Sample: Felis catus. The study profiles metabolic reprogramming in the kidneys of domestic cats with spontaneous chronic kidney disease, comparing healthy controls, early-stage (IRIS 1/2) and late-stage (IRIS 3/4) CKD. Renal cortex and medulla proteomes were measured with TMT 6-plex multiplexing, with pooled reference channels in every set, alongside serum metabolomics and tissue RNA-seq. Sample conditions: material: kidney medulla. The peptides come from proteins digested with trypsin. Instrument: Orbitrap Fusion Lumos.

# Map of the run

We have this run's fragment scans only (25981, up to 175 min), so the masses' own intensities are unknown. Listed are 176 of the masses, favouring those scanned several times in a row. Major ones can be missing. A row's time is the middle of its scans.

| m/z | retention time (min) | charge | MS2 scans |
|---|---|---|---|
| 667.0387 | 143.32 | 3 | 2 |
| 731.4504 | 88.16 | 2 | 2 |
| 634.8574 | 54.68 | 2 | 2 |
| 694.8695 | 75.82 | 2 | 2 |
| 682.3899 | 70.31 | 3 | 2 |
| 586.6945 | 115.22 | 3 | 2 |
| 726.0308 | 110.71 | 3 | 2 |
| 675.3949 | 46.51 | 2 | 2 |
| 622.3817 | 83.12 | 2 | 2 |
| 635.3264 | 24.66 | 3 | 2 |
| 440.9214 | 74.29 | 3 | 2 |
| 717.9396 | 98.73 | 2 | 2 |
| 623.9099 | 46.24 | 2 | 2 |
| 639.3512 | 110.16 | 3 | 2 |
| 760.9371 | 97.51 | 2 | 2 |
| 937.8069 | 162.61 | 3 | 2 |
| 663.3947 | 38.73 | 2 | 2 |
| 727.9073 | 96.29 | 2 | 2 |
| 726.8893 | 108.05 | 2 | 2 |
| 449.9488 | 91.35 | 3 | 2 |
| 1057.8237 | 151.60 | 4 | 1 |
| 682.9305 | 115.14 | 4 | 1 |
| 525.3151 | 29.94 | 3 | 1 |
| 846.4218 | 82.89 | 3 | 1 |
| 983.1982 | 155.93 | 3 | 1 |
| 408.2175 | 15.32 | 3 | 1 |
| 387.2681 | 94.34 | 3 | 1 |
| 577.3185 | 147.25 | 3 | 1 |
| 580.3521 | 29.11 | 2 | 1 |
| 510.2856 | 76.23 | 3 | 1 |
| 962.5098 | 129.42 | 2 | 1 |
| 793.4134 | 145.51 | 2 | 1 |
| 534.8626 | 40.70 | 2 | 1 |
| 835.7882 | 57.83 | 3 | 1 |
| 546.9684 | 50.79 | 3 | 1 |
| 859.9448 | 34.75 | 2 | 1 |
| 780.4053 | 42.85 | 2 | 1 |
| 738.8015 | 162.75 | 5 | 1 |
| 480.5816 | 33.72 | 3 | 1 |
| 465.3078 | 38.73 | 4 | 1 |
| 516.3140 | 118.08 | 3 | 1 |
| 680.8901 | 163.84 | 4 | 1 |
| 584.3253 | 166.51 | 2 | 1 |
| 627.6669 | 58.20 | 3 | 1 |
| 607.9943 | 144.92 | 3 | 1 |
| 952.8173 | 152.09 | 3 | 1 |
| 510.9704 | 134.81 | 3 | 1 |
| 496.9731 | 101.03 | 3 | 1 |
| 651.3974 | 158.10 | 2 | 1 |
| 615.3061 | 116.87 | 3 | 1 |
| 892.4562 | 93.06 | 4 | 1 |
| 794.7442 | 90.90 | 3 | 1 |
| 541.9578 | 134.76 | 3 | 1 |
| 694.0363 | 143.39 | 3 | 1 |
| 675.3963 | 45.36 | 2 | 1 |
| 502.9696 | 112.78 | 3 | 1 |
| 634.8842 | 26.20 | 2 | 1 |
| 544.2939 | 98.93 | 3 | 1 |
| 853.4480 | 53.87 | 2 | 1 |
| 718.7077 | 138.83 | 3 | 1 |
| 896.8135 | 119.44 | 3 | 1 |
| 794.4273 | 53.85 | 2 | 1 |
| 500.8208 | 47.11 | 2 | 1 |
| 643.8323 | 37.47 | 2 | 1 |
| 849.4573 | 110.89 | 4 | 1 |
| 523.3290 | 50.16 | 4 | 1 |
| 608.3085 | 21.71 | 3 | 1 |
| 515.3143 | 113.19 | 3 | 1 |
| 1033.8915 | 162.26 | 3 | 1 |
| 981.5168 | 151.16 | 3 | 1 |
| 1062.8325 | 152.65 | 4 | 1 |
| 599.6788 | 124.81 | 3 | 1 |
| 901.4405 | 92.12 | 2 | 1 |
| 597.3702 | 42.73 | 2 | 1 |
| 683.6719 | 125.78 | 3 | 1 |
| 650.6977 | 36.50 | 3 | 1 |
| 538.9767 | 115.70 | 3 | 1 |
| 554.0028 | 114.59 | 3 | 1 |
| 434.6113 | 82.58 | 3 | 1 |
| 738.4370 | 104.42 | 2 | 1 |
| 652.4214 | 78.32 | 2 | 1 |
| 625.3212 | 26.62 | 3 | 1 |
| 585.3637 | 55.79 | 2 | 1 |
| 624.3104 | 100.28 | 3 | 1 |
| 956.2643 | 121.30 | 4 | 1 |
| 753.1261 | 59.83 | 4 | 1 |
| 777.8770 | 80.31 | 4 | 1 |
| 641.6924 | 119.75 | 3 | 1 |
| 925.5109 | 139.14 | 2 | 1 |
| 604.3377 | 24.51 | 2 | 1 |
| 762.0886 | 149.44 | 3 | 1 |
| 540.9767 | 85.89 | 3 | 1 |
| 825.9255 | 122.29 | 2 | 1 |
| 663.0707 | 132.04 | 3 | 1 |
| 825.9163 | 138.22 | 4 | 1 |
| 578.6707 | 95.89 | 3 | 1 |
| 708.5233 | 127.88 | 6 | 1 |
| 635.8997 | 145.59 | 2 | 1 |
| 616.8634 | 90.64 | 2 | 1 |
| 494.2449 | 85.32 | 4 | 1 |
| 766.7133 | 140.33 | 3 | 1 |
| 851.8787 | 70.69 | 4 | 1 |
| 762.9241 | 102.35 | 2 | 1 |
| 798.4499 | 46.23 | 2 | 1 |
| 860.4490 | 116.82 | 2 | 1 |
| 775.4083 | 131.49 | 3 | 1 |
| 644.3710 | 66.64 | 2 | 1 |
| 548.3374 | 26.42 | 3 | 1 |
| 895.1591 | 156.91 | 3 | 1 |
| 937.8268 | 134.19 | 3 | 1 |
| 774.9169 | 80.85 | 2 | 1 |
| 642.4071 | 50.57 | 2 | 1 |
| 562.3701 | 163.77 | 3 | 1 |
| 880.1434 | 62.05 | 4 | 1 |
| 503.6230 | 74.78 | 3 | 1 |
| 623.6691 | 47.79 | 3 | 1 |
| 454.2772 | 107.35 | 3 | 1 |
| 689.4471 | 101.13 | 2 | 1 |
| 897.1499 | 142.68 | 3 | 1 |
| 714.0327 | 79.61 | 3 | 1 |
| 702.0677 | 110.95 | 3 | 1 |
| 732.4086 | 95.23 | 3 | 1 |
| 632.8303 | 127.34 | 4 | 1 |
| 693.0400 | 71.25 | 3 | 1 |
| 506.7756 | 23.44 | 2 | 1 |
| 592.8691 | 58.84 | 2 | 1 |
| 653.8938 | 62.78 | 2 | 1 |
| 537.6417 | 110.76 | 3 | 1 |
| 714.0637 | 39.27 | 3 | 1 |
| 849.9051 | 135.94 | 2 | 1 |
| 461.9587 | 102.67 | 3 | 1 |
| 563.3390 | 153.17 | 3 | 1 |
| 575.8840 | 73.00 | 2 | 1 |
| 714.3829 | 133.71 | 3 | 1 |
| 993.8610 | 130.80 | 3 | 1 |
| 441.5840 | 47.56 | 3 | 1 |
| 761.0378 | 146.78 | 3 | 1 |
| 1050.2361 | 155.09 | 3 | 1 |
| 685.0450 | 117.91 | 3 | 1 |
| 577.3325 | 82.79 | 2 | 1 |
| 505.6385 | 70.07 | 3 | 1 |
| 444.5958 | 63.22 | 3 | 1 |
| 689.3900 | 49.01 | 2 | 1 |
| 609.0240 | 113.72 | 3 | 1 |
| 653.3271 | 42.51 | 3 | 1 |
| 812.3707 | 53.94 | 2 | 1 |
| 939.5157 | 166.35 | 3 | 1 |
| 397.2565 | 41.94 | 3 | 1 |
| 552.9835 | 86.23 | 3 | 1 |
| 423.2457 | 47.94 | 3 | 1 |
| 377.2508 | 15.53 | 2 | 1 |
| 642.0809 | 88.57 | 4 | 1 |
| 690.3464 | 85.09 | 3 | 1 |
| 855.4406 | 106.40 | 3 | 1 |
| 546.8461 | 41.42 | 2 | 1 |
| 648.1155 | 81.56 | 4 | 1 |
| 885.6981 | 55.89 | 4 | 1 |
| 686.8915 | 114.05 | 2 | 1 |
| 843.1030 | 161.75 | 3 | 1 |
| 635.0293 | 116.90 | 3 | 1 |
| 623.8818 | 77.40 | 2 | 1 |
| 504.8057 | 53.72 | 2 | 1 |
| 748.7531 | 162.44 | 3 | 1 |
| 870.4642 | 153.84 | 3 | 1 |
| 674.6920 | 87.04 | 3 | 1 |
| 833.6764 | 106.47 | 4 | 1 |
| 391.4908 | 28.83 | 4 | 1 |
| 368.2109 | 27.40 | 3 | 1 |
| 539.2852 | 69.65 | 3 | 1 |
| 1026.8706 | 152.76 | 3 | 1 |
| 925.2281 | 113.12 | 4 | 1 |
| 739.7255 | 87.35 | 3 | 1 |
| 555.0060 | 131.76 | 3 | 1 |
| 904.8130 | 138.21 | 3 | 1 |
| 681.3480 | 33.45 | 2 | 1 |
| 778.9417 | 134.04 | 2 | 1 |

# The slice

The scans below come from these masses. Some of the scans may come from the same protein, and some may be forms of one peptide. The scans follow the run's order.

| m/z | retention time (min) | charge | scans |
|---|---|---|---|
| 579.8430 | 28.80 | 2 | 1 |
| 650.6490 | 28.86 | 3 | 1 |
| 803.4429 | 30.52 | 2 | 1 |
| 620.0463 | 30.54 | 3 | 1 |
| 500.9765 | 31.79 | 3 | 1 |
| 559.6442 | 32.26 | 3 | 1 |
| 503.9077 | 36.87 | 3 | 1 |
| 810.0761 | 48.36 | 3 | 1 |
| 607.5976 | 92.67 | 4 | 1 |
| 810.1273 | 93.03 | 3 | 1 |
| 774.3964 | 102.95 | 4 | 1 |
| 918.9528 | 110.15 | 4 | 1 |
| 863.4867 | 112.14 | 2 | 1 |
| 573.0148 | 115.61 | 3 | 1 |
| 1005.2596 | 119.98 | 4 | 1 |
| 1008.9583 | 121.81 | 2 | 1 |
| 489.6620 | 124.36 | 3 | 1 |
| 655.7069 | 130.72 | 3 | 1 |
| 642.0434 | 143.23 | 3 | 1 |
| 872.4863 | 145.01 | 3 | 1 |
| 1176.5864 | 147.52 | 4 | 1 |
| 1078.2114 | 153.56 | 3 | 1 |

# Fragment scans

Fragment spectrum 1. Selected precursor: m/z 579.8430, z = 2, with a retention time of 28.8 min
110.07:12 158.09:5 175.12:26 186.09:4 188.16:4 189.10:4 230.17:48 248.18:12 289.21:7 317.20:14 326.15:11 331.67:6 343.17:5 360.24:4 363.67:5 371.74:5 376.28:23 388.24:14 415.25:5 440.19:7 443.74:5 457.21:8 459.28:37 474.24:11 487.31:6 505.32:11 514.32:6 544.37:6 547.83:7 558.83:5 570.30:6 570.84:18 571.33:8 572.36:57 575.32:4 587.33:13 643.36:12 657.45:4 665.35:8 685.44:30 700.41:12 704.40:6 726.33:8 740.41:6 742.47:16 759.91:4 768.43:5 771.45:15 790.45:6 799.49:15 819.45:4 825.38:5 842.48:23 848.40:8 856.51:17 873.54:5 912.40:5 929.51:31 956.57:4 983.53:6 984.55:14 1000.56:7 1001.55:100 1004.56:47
Proposed peptide: [TMT6plex]-SAALLGGGQR (confidence 0.99)
Annotation:
158.09: y1-NH3
175.12: y1
186.09: internal GQ
230.17: whole tag
289.21: a1
317.20: b1
343.17: y3-NH3
360.24: a2
388.24: b2
457.21: y5-NH3
459.28: b3
474.24: y5
544.37: a4
570.30: y6-NH3
570.84: precursor-H2O++
571.33: precursor-NH3++
572.36: b4
587.33: y6
657.45: a5
685.44: b5
700.41: y7
742.47: b6
771.45: y8
799.49: b7
842.48: y9
856.51: b8

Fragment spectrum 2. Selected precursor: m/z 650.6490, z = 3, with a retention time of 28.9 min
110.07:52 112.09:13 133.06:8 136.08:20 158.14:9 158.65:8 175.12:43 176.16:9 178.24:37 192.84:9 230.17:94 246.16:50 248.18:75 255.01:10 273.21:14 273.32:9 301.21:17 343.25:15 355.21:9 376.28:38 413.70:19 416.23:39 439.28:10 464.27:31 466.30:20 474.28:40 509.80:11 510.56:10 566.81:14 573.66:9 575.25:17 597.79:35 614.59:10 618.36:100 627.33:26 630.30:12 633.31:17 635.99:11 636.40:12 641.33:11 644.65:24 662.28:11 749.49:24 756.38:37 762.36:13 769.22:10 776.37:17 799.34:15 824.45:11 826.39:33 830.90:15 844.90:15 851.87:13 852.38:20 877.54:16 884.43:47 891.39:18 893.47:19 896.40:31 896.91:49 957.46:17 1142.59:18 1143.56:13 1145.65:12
Proposed peptide: [TMT6plex]-AYYEFREEAYHSR (confidence 0.99)
Annotation:
110.07: immonium H
112.09: immonium R-NH3
136.08: immonium Y
175.12: y1
230.17: whole tag
273.21: a1
301.21: b1
464.27: b2
597.79: y9++
627.33: b3
633.31: y5
644.65: precursor-H2O+++
756.38: b4
762.36: y6
776.37: b10++
844.90: b11++
891.39: y7

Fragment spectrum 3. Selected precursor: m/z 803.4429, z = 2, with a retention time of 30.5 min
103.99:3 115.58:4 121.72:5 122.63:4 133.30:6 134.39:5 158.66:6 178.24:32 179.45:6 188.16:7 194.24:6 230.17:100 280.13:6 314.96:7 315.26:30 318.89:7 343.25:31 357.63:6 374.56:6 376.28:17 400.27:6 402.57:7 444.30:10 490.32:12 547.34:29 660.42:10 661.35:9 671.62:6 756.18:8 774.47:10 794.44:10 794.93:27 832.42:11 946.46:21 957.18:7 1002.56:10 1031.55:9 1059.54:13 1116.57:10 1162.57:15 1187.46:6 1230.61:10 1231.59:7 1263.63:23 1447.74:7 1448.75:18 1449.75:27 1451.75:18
Proposed peptide: [TMT6plex]-ITC[Carbamidomethyl]GGNNIGNK[TMT6plex] (confidence 0.99)
Annotation:
230.17: whole tag
315.26: a1
343.25: b1
376.28: y1
444.30: b2
490.32: y2
547.34: y3
660.42: y4
661.35: b4
774.47: y5
794.44: precursor-H2O++
794.93: precursor-NH3++
832.42: b6
946.46: b7
1002.56: y8
1031.55: a8
1059.54: b8
1116.57: b9
1162.57: y9
1230.61: b10
1263.63: y10

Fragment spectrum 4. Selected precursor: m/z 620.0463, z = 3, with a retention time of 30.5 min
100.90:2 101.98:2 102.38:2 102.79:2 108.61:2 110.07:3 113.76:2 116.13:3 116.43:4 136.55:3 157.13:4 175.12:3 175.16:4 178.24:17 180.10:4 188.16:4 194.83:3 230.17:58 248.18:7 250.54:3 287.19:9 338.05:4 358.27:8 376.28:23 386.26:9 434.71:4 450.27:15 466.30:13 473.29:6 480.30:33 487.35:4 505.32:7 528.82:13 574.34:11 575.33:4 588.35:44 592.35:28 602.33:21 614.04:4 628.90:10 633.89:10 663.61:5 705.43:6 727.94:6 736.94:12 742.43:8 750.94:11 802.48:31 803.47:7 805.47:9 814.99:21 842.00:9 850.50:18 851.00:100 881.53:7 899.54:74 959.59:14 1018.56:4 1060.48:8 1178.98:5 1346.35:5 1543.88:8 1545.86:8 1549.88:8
Proposed peptide: [TMT6plex]-GVSEK[TMT6plex]PPISEK[TMT6plex] (confidence 0.99)
Annotation:
230.17: whole tag
287.19: b1
358.27: a2
376.28: y1
386.26: b2
450.27: y6++
473.29: b3
480.30: b5++
505.32: y2
528.82: b6++
574.34: y3-H2O
592.35: y3
602.33: b4
614.04: precursor-H2O+++
628.90: y7++
633.89: b8++
705.43: y4
727.94: y9-H2O++
736.94: y9++
802.48: y5
881.53: y6-H2O
899.54: y6
959.59: b5

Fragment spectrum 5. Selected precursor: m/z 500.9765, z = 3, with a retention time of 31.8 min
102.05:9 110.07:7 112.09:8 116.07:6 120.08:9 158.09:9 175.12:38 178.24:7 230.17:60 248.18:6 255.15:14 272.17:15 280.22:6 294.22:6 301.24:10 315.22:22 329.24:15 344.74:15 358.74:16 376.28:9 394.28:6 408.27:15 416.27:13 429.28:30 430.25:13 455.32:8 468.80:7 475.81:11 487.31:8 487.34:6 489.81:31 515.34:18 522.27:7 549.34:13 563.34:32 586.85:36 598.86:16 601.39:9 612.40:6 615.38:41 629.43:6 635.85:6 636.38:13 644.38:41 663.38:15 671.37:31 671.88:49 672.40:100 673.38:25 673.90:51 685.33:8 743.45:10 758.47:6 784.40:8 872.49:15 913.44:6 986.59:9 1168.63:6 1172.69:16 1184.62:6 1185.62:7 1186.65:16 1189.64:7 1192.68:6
Proposed peptide: [TMT6plex]-VSVEVEK[TMT6plex]PR (confidence 0.99)
Annotation:
102.05: immonium E
112.09: immonium R-NH3
158.09: y1-NH3
175.12: y1
230.17: whole tag
255.15: y2-NH3
272.17: y2
301.24: a1
315.22: y3++
329.24: b1
416.27: b2
429.28: y5++
487.34: a3
515.34: b3
586.85: y8++
612.40: y3-NH3
615.38: b7++
629.43: y3
644.38: b4
743.45: b5
758.47: y4
872.49: b6
986.59: y6
1172.69: y8

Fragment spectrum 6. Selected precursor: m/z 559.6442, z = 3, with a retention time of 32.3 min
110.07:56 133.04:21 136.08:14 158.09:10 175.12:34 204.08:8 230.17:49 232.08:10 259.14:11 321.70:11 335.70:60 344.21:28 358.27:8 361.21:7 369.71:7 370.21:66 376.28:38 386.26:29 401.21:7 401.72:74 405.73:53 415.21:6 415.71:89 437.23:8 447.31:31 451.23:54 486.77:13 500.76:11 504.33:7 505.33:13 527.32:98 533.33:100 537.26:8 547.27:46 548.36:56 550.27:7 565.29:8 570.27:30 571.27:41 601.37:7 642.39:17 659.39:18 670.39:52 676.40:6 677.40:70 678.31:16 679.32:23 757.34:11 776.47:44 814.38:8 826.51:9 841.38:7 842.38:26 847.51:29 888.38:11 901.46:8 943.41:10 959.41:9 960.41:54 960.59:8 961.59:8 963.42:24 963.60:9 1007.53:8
Proposed peptide: [TMT6plex]-GVFHC[Carbamidomethyl]AVETAK[TMT6plex] (confidence 0.99)
Annotation:
110.07: immonium H
133.04: immonium C(cam)
204.08: internal C[Carbamidomethyl]A-CO
230.17: whole tag
232.08: internal C[Carbamidomethyl]A
335.70: b4++
358.27: a2
376.28: y1
386.26: b2
415.71: b5++
447.31: y2
451.23: b6++
500.76: b7++
505.33: a3
533.33: b3
548.36: y3
565.29: b8++
642.39: a4
659.39: y4-H2O
670.39: b4
677.40: y4
776.47: y5
847.51: y6
901.46: b6
1007.53: y7

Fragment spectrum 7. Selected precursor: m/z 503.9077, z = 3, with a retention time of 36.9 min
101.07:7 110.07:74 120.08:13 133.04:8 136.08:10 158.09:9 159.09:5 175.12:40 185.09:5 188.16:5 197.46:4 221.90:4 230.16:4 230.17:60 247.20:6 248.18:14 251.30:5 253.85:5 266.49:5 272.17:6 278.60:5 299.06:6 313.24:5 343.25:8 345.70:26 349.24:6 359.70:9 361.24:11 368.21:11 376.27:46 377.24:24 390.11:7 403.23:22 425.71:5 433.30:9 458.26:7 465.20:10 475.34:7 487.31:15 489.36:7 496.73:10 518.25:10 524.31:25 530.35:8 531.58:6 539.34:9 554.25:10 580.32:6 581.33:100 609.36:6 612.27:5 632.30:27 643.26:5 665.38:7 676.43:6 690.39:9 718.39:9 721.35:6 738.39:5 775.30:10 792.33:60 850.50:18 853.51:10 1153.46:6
Proposed peptide: [TMT6plex]-FFGHC[Carbamidomethyl]NDLDR (confidence 0.99)
Annotation:
110.07: immonium H
120.08: immonium F
133.04: immonium C(cam)
158.09: y1-NH3
175.12: y1
230.17: whole tag
349.24: a1
359.70: b4++
377.24: b1
390.11: internal C[Carbamidomethyl]ND
403.23: y3
465.20: y7++
496.73: b6++
518.25: y4
524.31: b2
554.25: b7++
581.33: b3
632.30: y5
690.39: a4
718.39: b4
775.30: y6-NH3
792.33: y6

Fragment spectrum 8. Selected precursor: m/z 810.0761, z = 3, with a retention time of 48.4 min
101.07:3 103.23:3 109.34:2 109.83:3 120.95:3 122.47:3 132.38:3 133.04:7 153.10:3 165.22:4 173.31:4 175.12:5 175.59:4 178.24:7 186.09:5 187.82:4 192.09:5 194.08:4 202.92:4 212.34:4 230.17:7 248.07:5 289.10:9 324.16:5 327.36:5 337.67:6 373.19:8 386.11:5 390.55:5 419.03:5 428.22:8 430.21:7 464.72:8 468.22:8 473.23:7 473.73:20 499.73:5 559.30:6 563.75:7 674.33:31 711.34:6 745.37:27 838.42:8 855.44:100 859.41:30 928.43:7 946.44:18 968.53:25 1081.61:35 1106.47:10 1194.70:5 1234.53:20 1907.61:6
Proposed peptide: [TMT6plex]-NTNDANSC[Carbamidomethyl]QIIIPQNQVNR (confidence 0.99)
Annotation:
101.07: immonium Q
133.04: immonium C(cam)
175.12: y1
186.09: internal AN
230.17: whole tag
248.07: internal SC[Carbamidomethyl]
289.10: internal C[Carbamidomethyl]Q
428.22: y7++
468.22: internal PQNQ
559.30: b3
674.33: b4
745.37: b5
838.42: y7-NH3
855.44: y7
859.41: b6
928.43: b7-H2O
946.44: b7
968.53: y8
1081.61: y9
1106.47: b8
1194.70: y10
1234.53: b9

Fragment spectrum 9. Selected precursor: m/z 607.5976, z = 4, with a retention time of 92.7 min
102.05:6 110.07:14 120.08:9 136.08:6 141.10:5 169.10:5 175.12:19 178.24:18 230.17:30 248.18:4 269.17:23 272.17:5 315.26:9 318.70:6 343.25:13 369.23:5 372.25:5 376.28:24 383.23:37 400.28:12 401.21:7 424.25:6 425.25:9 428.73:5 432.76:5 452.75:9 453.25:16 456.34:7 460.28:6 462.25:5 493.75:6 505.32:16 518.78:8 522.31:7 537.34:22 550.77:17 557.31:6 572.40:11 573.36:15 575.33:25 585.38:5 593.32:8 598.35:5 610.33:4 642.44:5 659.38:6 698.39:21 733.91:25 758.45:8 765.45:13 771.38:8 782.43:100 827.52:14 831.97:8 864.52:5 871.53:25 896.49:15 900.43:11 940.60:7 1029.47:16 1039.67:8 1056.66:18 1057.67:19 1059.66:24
Proposed peptide: [TMT6plex]-GIHVEVPAAEADRLGPLQVAR (confidence 0.98)
Annotation:
102.05: immonium E
110.07: immonium H
141.10: internal PA-CO
169.10: internal PA
175.12: y1
230.17: whole tag
269.17: b3++
318.70: b4++
383.23: b5++
400.28: b2
432.76: b6++
505.32: y9++
537.34: b3
598.35: y11++
698.39: y13++
733.91: y14++
765.45: b5
782.43: y15++
831.97: y16++
864.52: b6
896.49: y17++

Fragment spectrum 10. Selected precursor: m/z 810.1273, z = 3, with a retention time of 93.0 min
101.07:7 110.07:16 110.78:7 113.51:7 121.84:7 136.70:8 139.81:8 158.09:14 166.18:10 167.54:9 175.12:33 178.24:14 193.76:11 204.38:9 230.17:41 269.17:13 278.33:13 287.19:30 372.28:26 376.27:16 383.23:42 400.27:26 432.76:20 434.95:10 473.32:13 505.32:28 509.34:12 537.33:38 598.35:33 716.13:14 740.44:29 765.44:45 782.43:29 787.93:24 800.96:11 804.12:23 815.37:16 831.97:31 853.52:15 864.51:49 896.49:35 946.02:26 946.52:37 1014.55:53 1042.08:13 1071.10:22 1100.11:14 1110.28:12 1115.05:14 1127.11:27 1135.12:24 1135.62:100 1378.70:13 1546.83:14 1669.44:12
Proposed peptide: [TMT6plex]-GIHVEVPAAEADRLGPLQVAR with an M+1 precursor (confidence 0.99)
Annotation:
101.07: immonium Q
110.07: immonium H
158.09: y1-NH3
175.12: y1
230.17: whole tag
269.17: b3++
287.19: b1
372.28: a2
383.23: b5++
400.27: b2
432.76: b6++
505.32: y9++
509.34: a3
537.33: b3
598.35: y11++
740.44: y7
765.44: b5
782.43: y15++
787.93: b13++
804.12: precursor-NH3+++
831.97: y16++
853.52: y8
864.51: b6
896.49: y17++
946.02: y18++
946.52: y18++ isotope
1014.55: y19++
1042.08: b18++
1071.10: y20++
1546.83: y15-NH3

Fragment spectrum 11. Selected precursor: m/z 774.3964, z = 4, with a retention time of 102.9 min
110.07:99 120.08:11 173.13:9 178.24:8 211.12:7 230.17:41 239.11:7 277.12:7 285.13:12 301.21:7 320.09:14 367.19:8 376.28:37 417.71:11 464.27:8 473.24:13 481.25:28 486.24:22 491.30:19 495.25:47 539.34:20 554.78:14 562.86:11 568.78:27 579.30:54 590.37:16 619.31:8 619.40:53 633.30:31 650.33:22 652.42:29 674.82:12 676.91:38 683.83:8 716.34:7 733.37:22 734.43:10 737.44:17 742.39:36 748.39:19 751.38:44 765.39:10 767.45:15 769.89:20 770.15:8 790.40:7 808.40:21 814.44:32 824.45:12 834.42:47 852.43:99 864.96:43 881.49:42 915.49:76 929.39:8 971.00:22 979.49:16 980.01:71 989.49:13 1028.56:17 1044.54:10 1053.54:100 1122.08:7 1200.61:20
Proposed peptide: [TMT6plex]-AYDATTHFETTC[Carbamidomethyl]DDIK[TMT6plex]DIYK[TMT6plex] (confidence 0.99)
Annotation:
110.07: immonium H
120.08: immonium F
211.12: internal TH-CO
230.17: whole tag
239.11: internal TH
277.12: internal FE
285.13: internal HF
301.21: b1
376.28: y1
464.27: b2
486.24: b7-H2O++
495.25: b7++
539.34: y2
562.86: y5++
568.78: b8++
579.30: b3
619.40: y6++
633.30: b9++
650.33: b4
652.42: y3
674.82: b10-H2O++
676.91: y7++
683.83: b10++
733.37: b5-H2O
734.43: y8++
748.39: y14+++
751.38: b5
767.45: y4
769.89: precursor-H2O++++
770.15: precursor-H2O++++ isotope
814.44: y9++
834.42: b6-H2O
852.43: b6
864.96: y10++
915.49: y11++
929.39: b14++
971.00: y12-H2O++
980.01: y12++
989.49: b7
1044.54: y13-H2O++
1053.54: y13++
1122.08: y14++

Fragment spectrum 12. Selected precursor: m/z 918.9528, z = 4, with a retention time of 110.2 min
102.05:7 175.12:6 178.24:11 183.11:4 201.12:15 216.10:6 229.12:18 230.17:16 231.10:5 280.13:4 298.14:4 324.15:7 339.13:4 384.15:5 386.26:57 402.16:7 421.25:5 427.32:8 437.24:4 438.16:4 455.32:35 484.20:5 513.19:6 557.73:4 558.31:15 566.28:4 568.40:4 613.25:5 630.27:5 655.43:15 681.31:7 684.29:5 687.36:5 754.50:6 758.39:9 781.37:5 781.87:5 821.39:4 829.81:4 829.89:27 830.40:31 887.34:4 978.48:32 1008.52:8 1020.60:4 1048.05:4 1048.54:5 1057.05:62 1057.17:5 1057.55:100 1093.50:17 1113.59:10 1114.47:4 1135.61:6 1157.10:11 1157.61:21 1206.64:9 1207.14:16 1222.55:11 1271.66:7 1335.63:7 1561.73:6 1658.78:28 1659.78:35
Proposed peptide: none found

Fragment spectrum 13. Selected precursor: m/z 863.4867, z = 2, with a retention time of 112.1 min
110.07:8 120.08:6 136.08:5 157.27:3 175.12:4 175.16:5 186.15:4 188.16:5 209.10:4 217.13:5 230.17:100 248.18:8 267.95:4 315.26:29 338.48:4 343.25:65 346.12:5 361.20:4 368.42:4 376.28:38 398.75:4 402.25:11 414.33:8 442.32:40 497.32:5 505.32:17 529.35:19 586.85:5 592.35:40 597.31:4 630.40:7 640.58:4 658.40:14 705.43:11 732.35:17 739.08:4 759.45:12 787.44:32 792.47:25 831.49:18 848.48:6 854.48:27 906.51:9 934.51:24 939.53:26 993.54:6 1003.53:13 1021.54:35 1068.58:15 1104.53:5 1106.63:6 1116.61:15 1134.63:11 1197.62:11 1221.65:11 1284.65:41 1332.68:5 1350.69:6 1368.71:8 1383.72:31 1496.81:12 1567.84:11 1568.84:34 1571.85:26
Proposed peptide: [TMT6plex]-LVSEEFSISEK[TMT6plex] (confidence 0.99)
Annotation:
120.08: immonium F
230.17: whole tag
315.26: a1
343.25: b1
346.12: internal SEE
376.28: y1
414.33: a2
442.32: b2
505.32: y2
529.35: b3
592.35: y3
630.40: a4
658.40: b4
705.43: y4
759.45: a5
787.44: b5
792.47: y5
854.48: precursor-H2O++
906.51: a6
934.51: b6
939.53: y6
993.54: a7
1003.53: b7-H2O
1021.54: b7
1068.58: y7
1106.63: a8
1116.61: b8-H2O
1134.63: b8
1197.62: y8
1221.65: b9
1284.65: y9
1332.68: b10-H2O
1350.69: b10
1383.72: y10

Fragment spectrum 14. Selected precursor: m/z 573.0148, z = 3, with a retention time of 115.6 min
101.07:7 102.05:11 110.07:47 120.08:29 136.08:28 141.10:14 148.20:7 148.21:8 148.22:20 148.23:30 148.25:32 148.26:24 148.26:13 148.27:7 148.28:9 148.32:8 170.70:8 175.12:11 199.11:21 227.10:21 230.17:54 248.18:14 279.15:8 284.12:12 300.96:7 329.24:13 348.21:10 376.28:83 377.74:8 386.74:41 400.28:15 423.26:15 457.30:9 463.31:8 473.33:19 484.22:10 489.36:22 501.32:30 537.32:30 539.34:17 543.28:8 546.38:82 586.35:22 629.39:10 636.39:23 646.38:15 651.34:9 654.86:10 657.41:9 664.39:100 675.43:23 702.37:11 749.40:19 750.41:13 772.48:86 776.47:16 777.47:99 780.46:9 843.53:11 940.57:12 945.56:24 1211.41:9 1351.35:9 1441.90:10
Proposed peptide: [TMT6plex]-VATYLPAPEGLK[TMT6plex] (confidence 0.99)
Annotation:
102.05: immonium E
136.08: immonium Y
199.11: internal PE-CO
227.10: internal PE
230.17: whole tag
284.12: internal PEG
329.24: b1
376.28: y1
377.74: y5-H2O++
386.74: y5++
400.28: b2
473.33: a3
489.36: y2
501.32: b3
546.38: y3
636.39: a4
646.38: b4-H2O
657.41: y4-H2O
664.39: b4
675.43: y4
772.48: y5
777.47: b5
940.57: y7
945.56: b7

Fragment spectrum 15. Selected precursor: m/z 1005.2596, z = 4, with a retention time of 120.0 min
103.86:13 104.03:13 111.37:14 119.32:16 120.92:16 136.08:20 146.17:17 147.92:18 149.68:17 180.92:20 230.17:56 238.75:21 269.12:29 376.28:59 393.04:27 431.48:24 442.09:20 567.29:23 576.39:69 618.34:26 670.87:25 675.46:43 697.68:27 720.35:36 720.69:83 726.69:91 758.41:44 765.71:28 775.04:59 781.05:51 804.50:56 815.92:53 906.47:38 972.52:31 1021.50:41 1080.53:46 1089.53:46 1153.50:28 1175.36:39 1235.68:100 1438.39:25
Proposed peptide: no confident match

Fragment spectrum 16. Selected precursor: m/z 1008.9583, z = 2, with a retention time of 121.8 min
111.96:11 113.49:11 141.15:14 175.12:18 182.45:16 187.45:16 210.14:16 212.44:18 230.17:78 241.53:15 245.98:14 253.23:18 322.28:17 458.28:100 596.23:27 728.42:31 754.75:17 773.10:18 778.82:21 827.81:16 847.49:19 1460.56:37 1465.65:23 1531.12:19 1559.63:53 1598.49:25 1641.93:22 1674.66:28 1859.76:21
Proposed peptide: [TMT6plex]-LDVGNFSWGSEC[Carbamidomethyl]C[Carbamidomethyl]TR (confidence 0.90)
Annotation:
175.12: y1
230.17: whole tag
458.28: b2
596.23: y4
728.42: b5
1460.56: y12
1559.63: y13
1674.66: y14

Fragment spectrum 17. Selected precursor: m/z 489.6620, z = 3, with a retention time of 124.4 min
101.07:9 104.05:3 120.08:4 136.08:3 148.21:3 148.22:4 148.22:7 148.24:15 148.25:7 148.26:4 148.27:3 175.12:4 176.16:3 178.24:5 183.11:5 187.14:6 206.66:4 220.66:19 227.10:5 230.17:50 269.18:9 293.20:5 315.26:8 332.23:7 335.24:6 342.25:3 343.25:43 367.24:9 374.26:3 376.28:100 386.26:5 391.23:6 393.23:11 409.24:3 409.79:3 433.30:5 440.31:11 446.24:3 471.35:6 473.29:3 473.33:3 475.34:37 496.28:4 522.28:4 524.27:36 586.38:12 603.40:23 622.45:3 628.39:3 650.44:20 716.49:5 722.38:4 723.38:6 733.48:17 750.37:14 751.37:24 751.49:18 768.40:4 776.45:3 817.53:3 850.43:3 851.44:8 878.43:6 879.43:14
Proposed peptide: [TMT6plex]-LPPITLQVK[TMT6plex] (confidence 0.99)
Annotation:
101.07: immonium Q
230.17: whole tag
315.26: a1
343.25: b1
376.28: y1
409.24: internal PPIT
440.31: b2
475.34: y2
586.38: y3-NH3
603.40: y3
622.45: a4
650.44: b4
716.49: y4
733.48: b5-H2O
751.49: b5
817.53: y5

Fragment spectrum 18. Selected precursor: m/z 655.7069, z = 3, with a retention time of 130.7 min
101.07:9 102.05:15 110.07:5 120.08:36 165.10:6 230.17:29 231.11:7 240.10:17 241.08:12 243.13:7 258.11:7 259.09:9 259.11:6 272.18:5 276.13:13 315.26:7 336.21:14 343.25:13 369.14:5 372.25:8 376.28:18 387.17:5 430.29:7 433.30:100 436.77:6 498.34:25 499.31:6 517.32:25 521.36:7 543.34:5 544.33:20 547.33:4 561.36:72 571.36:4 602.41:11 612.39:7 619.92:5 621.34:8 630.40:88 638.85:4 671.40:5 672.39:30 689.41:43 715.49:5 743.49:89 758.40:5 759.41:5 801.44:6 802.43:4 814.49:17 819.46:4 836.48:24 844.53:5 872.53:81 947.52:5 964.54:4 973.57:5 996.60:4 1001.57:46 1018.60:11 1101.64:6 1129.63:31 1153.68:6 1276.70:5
Proposed peptide: [TMT6plex]-ISSLLEEQFQQGK[TMT6plex] (confidence 0.99)
Annotation:
101.07: immonium Q
102.05: immonium E
120.08: immonium F
230.17: whole tag
240.10: internal EQ-H2O
241.08: internal EE-H2O
243.13: internal LE
258.11: internal EQ
259.09: internal EE
276.13: internal QF
315.26: a1
343.25: b1
376.28: y1
430.29: b2
433.30: y2
499.31: b3-H2O
517.32: b3
543.34: y3-H2O
544.33: y3-NH3
561.36: y3
602.41: a4
612.39: b4-H2O
630.40: b4
671.40: y4-H2O
672.39: y4-NH3
689.41: y4
715.49: a5
743.49: b5
759.41: y11-H2O++
819.46: y5-NH3
836.48: y5
844.53: a6
872.53: b6
947.52: y6-NH3
964.54: y6
973.57: a7
1001.57: b7
1101.64: a8
1129.63: b8
1276.70: b9

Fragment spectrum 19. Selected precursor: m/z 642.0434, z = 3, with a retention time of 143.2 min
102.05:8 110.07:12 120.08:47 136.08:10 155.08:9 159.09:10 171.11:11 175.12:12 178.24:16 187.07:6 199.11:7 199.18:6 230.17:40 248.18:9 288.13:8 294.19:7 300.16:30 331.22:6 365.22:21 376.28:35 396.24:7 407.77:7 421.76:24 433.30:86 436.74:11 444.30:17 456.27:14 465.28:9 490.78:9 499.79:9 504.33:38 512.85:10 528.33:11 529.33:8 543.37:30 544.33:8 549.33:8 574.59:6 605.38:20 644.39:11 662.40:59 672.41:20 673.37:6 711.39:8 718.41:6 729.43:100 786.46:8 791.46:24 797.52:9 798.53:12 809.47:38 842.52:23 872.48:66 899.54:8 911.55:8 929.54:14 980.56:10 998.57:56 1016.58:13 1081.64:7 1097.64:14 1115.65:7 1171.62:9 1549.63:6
Proposed peptide: [TMT6plex]-TIVEGISSVFGTAGK[TMT6plex] (confidence 0.99)
Annotation:
102.05: immonium E
120.08: immonium F
171.11: internal GI
187.07: internal EG
230.17: whole tag
294.19: y4-H2O++
300.16: internal EGI
331.22: b1
376.28: y1
396.24: y6-H2O++
433.30: y2
444.30: b2
504.33: y3
543.37: b3
605.38: y4
644.39: y5-H2O
662.40: y5
672.41: b4
729.43: b5
791.46: y6-H2O
809.47: y6
842.52: b6
911.55: b7-H2O
929.54: b7
998.57: b8-H2O
1016.58: b8
1097.64: b9-H2O
1115.65: b9

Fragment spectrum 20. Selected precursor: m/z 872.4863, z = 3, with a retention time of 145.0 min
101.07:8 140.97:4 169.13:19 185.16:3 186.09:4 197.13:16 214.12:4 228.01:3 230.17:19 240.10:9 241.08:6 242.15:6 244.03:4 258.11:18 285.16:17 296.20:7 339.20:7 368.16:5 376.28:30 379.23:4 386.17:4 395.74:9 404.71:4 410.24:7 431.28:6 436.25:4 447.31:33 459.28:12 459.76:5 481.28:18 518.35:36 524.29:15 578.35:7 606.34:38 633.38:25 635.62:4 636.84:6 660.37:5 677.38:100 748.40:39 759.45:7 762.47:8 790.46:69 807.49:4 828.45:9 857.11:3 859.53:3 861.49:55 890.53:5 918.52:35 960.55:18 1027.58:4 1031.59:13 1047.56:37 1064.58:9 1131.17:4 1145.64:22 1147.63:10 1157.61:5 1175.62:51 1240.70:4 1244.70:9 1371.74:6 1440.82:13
Proposed peptide: [TMT6plex]-ASAFALQEQPVVNAVIDDAAK[TMT6plex] (confidence 0.99)
Annotation:
101.07: immonium Q
169.13: internal PV-CO
186.09: internal NA
197.13: internal PV
214.12: internal VN
230.17: whole tag
240.10: internal QE-H2O
242.15: internal LQ
258.11: internal QE
285.16: internal VNA
296.20: internal PVV
368.16: internal QEQ-H2O
376.28: y1
386.17: internal QEQ
410.24: internal PVVN
431.28: a3
447.31: y2
459.28: b3
481.28: internal PVVNA
518.35: y3
578.35: a4
606.34: b4
633.38: y4
677.38: b5
748.40: y5
762.47: a6
790.46: b6
861.49: y6
890.53: a7
918.52: b7
960.55: y7
1031.59: y8
1047.56: b8
1145.64: y9
1147.63: a9
1157.61: b9-H2O
1175.62: b9
1244.70: y10
1371.74: b11
1440.82: y12

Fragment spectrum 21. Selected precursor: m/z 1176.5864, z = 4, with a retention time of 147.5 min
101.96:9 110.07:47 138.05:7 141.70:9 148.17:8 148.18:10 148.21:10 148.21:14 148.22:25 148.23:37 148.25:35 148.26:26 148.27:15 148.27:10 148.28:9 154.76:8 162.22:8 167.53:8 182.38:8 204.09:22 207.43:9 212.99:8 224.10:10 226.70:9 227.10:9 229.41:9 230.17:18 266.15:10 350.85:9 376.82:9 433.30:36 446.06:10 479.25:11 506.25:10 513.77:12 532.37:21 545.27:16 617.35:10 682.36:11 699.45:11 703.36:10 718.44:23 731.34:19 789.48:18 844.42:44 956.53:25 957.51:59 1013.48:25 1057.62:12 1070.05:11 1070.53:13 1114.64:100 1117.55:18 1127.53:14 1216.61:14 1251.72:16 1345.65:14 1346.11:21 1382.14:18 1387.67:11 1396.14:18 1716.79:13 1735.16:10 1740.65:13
Proposed peptide: no confident match

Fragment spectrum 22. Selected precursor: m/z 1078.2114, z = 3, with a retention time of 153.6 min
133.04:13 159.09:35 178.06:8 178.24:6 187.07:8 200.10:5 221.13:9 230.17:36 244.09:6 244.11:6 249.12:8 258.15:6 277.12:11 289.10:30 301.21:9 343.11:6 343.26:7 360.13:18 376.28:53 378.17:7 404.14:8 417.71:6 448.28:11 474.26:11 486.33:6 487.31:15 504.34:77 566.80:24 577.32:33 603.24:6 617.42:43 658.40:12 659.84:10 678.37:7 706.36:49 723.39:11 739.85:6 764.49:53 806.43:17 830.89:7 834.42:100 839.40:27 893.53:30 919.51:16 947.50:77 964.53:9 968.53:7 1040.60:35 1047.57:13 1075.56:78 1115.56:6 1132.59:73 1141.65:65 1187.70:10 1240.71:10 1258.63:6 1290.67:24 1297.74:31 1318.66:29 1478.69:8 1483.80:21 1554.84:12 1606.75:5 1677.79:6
Proposed peptide: no peptide assigned

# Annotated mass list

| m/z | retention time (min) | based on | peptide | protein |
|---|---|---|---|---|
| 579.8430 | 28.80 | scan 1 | [TMT6plex]-SAALLGGGQR | PCCB |
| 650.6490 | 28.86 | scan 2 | [TMT6plex]-AYYEFREEAYHSR | HNRNPUL2 |
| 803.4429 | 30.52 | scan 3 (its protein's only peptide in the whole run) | [TMT6plex]-ITC[Carbamidomethyl]GGNNIGNK[TMT6plex] | Ig-like domain-containing protein (A0ABI7YVB0) (rests on one peptide) |
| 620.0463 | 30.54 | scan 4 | [TMT6plex]-GVSEK[TMT6plex]PPISEK[TMT6plex] | LAD1 |
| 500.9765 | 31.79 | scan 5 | [TMT6plex]-VSVEVEK[TMT6plex]PR | KHK |
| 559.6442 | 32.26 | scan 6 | [TMT6plex]-GVFHC[Carbamidomethyl]AVETAK[TMT6plex] | MRPL12 |
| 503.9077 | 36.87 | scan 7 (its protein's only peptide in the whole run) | [TMT6plex]-FFGHC[Carbamidomethyl]NDLDR | CMC2 (rests on one peptide) |
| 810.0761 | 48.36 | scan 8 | [TMT6plex]-NTNDANSC[Carbamidomethyl]QIIIPQNQVNR | GDI2 |
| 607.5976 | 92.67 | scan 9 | [TMT6plex]-GIHVEVPAAEADRLGPLQVAR | Etfb |
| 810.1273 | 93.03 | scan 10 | [TMT6plex]-GIHVEVPAAEADRLGPLQVAR with an M+1 precursor | Etfb |
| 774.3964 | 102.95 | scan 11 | [TMT6plex]-AYDATTHFETTC[Carbamidomethyl]DDIK[TMT6plex]DIYK[TMT6plex] | GDI2 |
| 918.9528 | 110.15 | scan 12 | unassigned | - |
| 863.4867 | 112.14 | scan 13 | [TMT6plex]-LVSEEFSISEK[TMT6plex] | LAD1 |
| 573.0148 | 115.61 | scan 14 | [TMT6plex]-VATYLPAPEGLK[TMT6plex] | TNC |
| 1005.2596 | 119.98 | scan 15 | unassigned | - |
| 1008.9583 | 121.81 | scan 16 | [TMT6plex]-LDVGNFSWGSEC[Carbamidomethyl]C[Carbamidomethyl]TR | RPS8 |
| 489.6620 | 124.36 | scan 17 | [TMT6plex]-LPPITLQVK[TMT6plex] | LAD1 |
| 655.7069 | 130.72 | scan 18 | [TMT6plex]-ISSLLEEQFQQGK[TMT6plex] | RPS8 |
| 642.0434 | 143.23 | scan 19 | [TMT6plex]-TIVEGISSVFGTAGK[TMT6plex] | CYP39A1 |
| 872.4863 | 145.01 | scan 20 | [TMT6plex]-ASAFALQEQPVVNAVIDDAAK[TMT6plex] | DLST |
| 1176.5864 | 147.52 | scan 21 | unassigned | - |
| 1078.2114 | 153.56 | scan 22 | unassigned | - |

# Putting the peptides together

- Scans 4, 13 and 17: 3 peptides of Ladinin-1 (LAD1, A0ABI7W7U8). These scans cover residues 171-181, 195-205 and 333-341 of its 514 residues.
- Scans 8 and 11: 2 peptides of Rab GDP dissociation inhibitor (GDI2, A0ABI7Y7N5). These scans cover residues 310-328 and 403-422 of its 445 residues.
- Scans 16 and 18: 2 peptides of 40S ribosomal protein S8 (RPS8, A0ABI7ZRW0). These scans cover residues 60-74 and 158-170 of its 208 residues.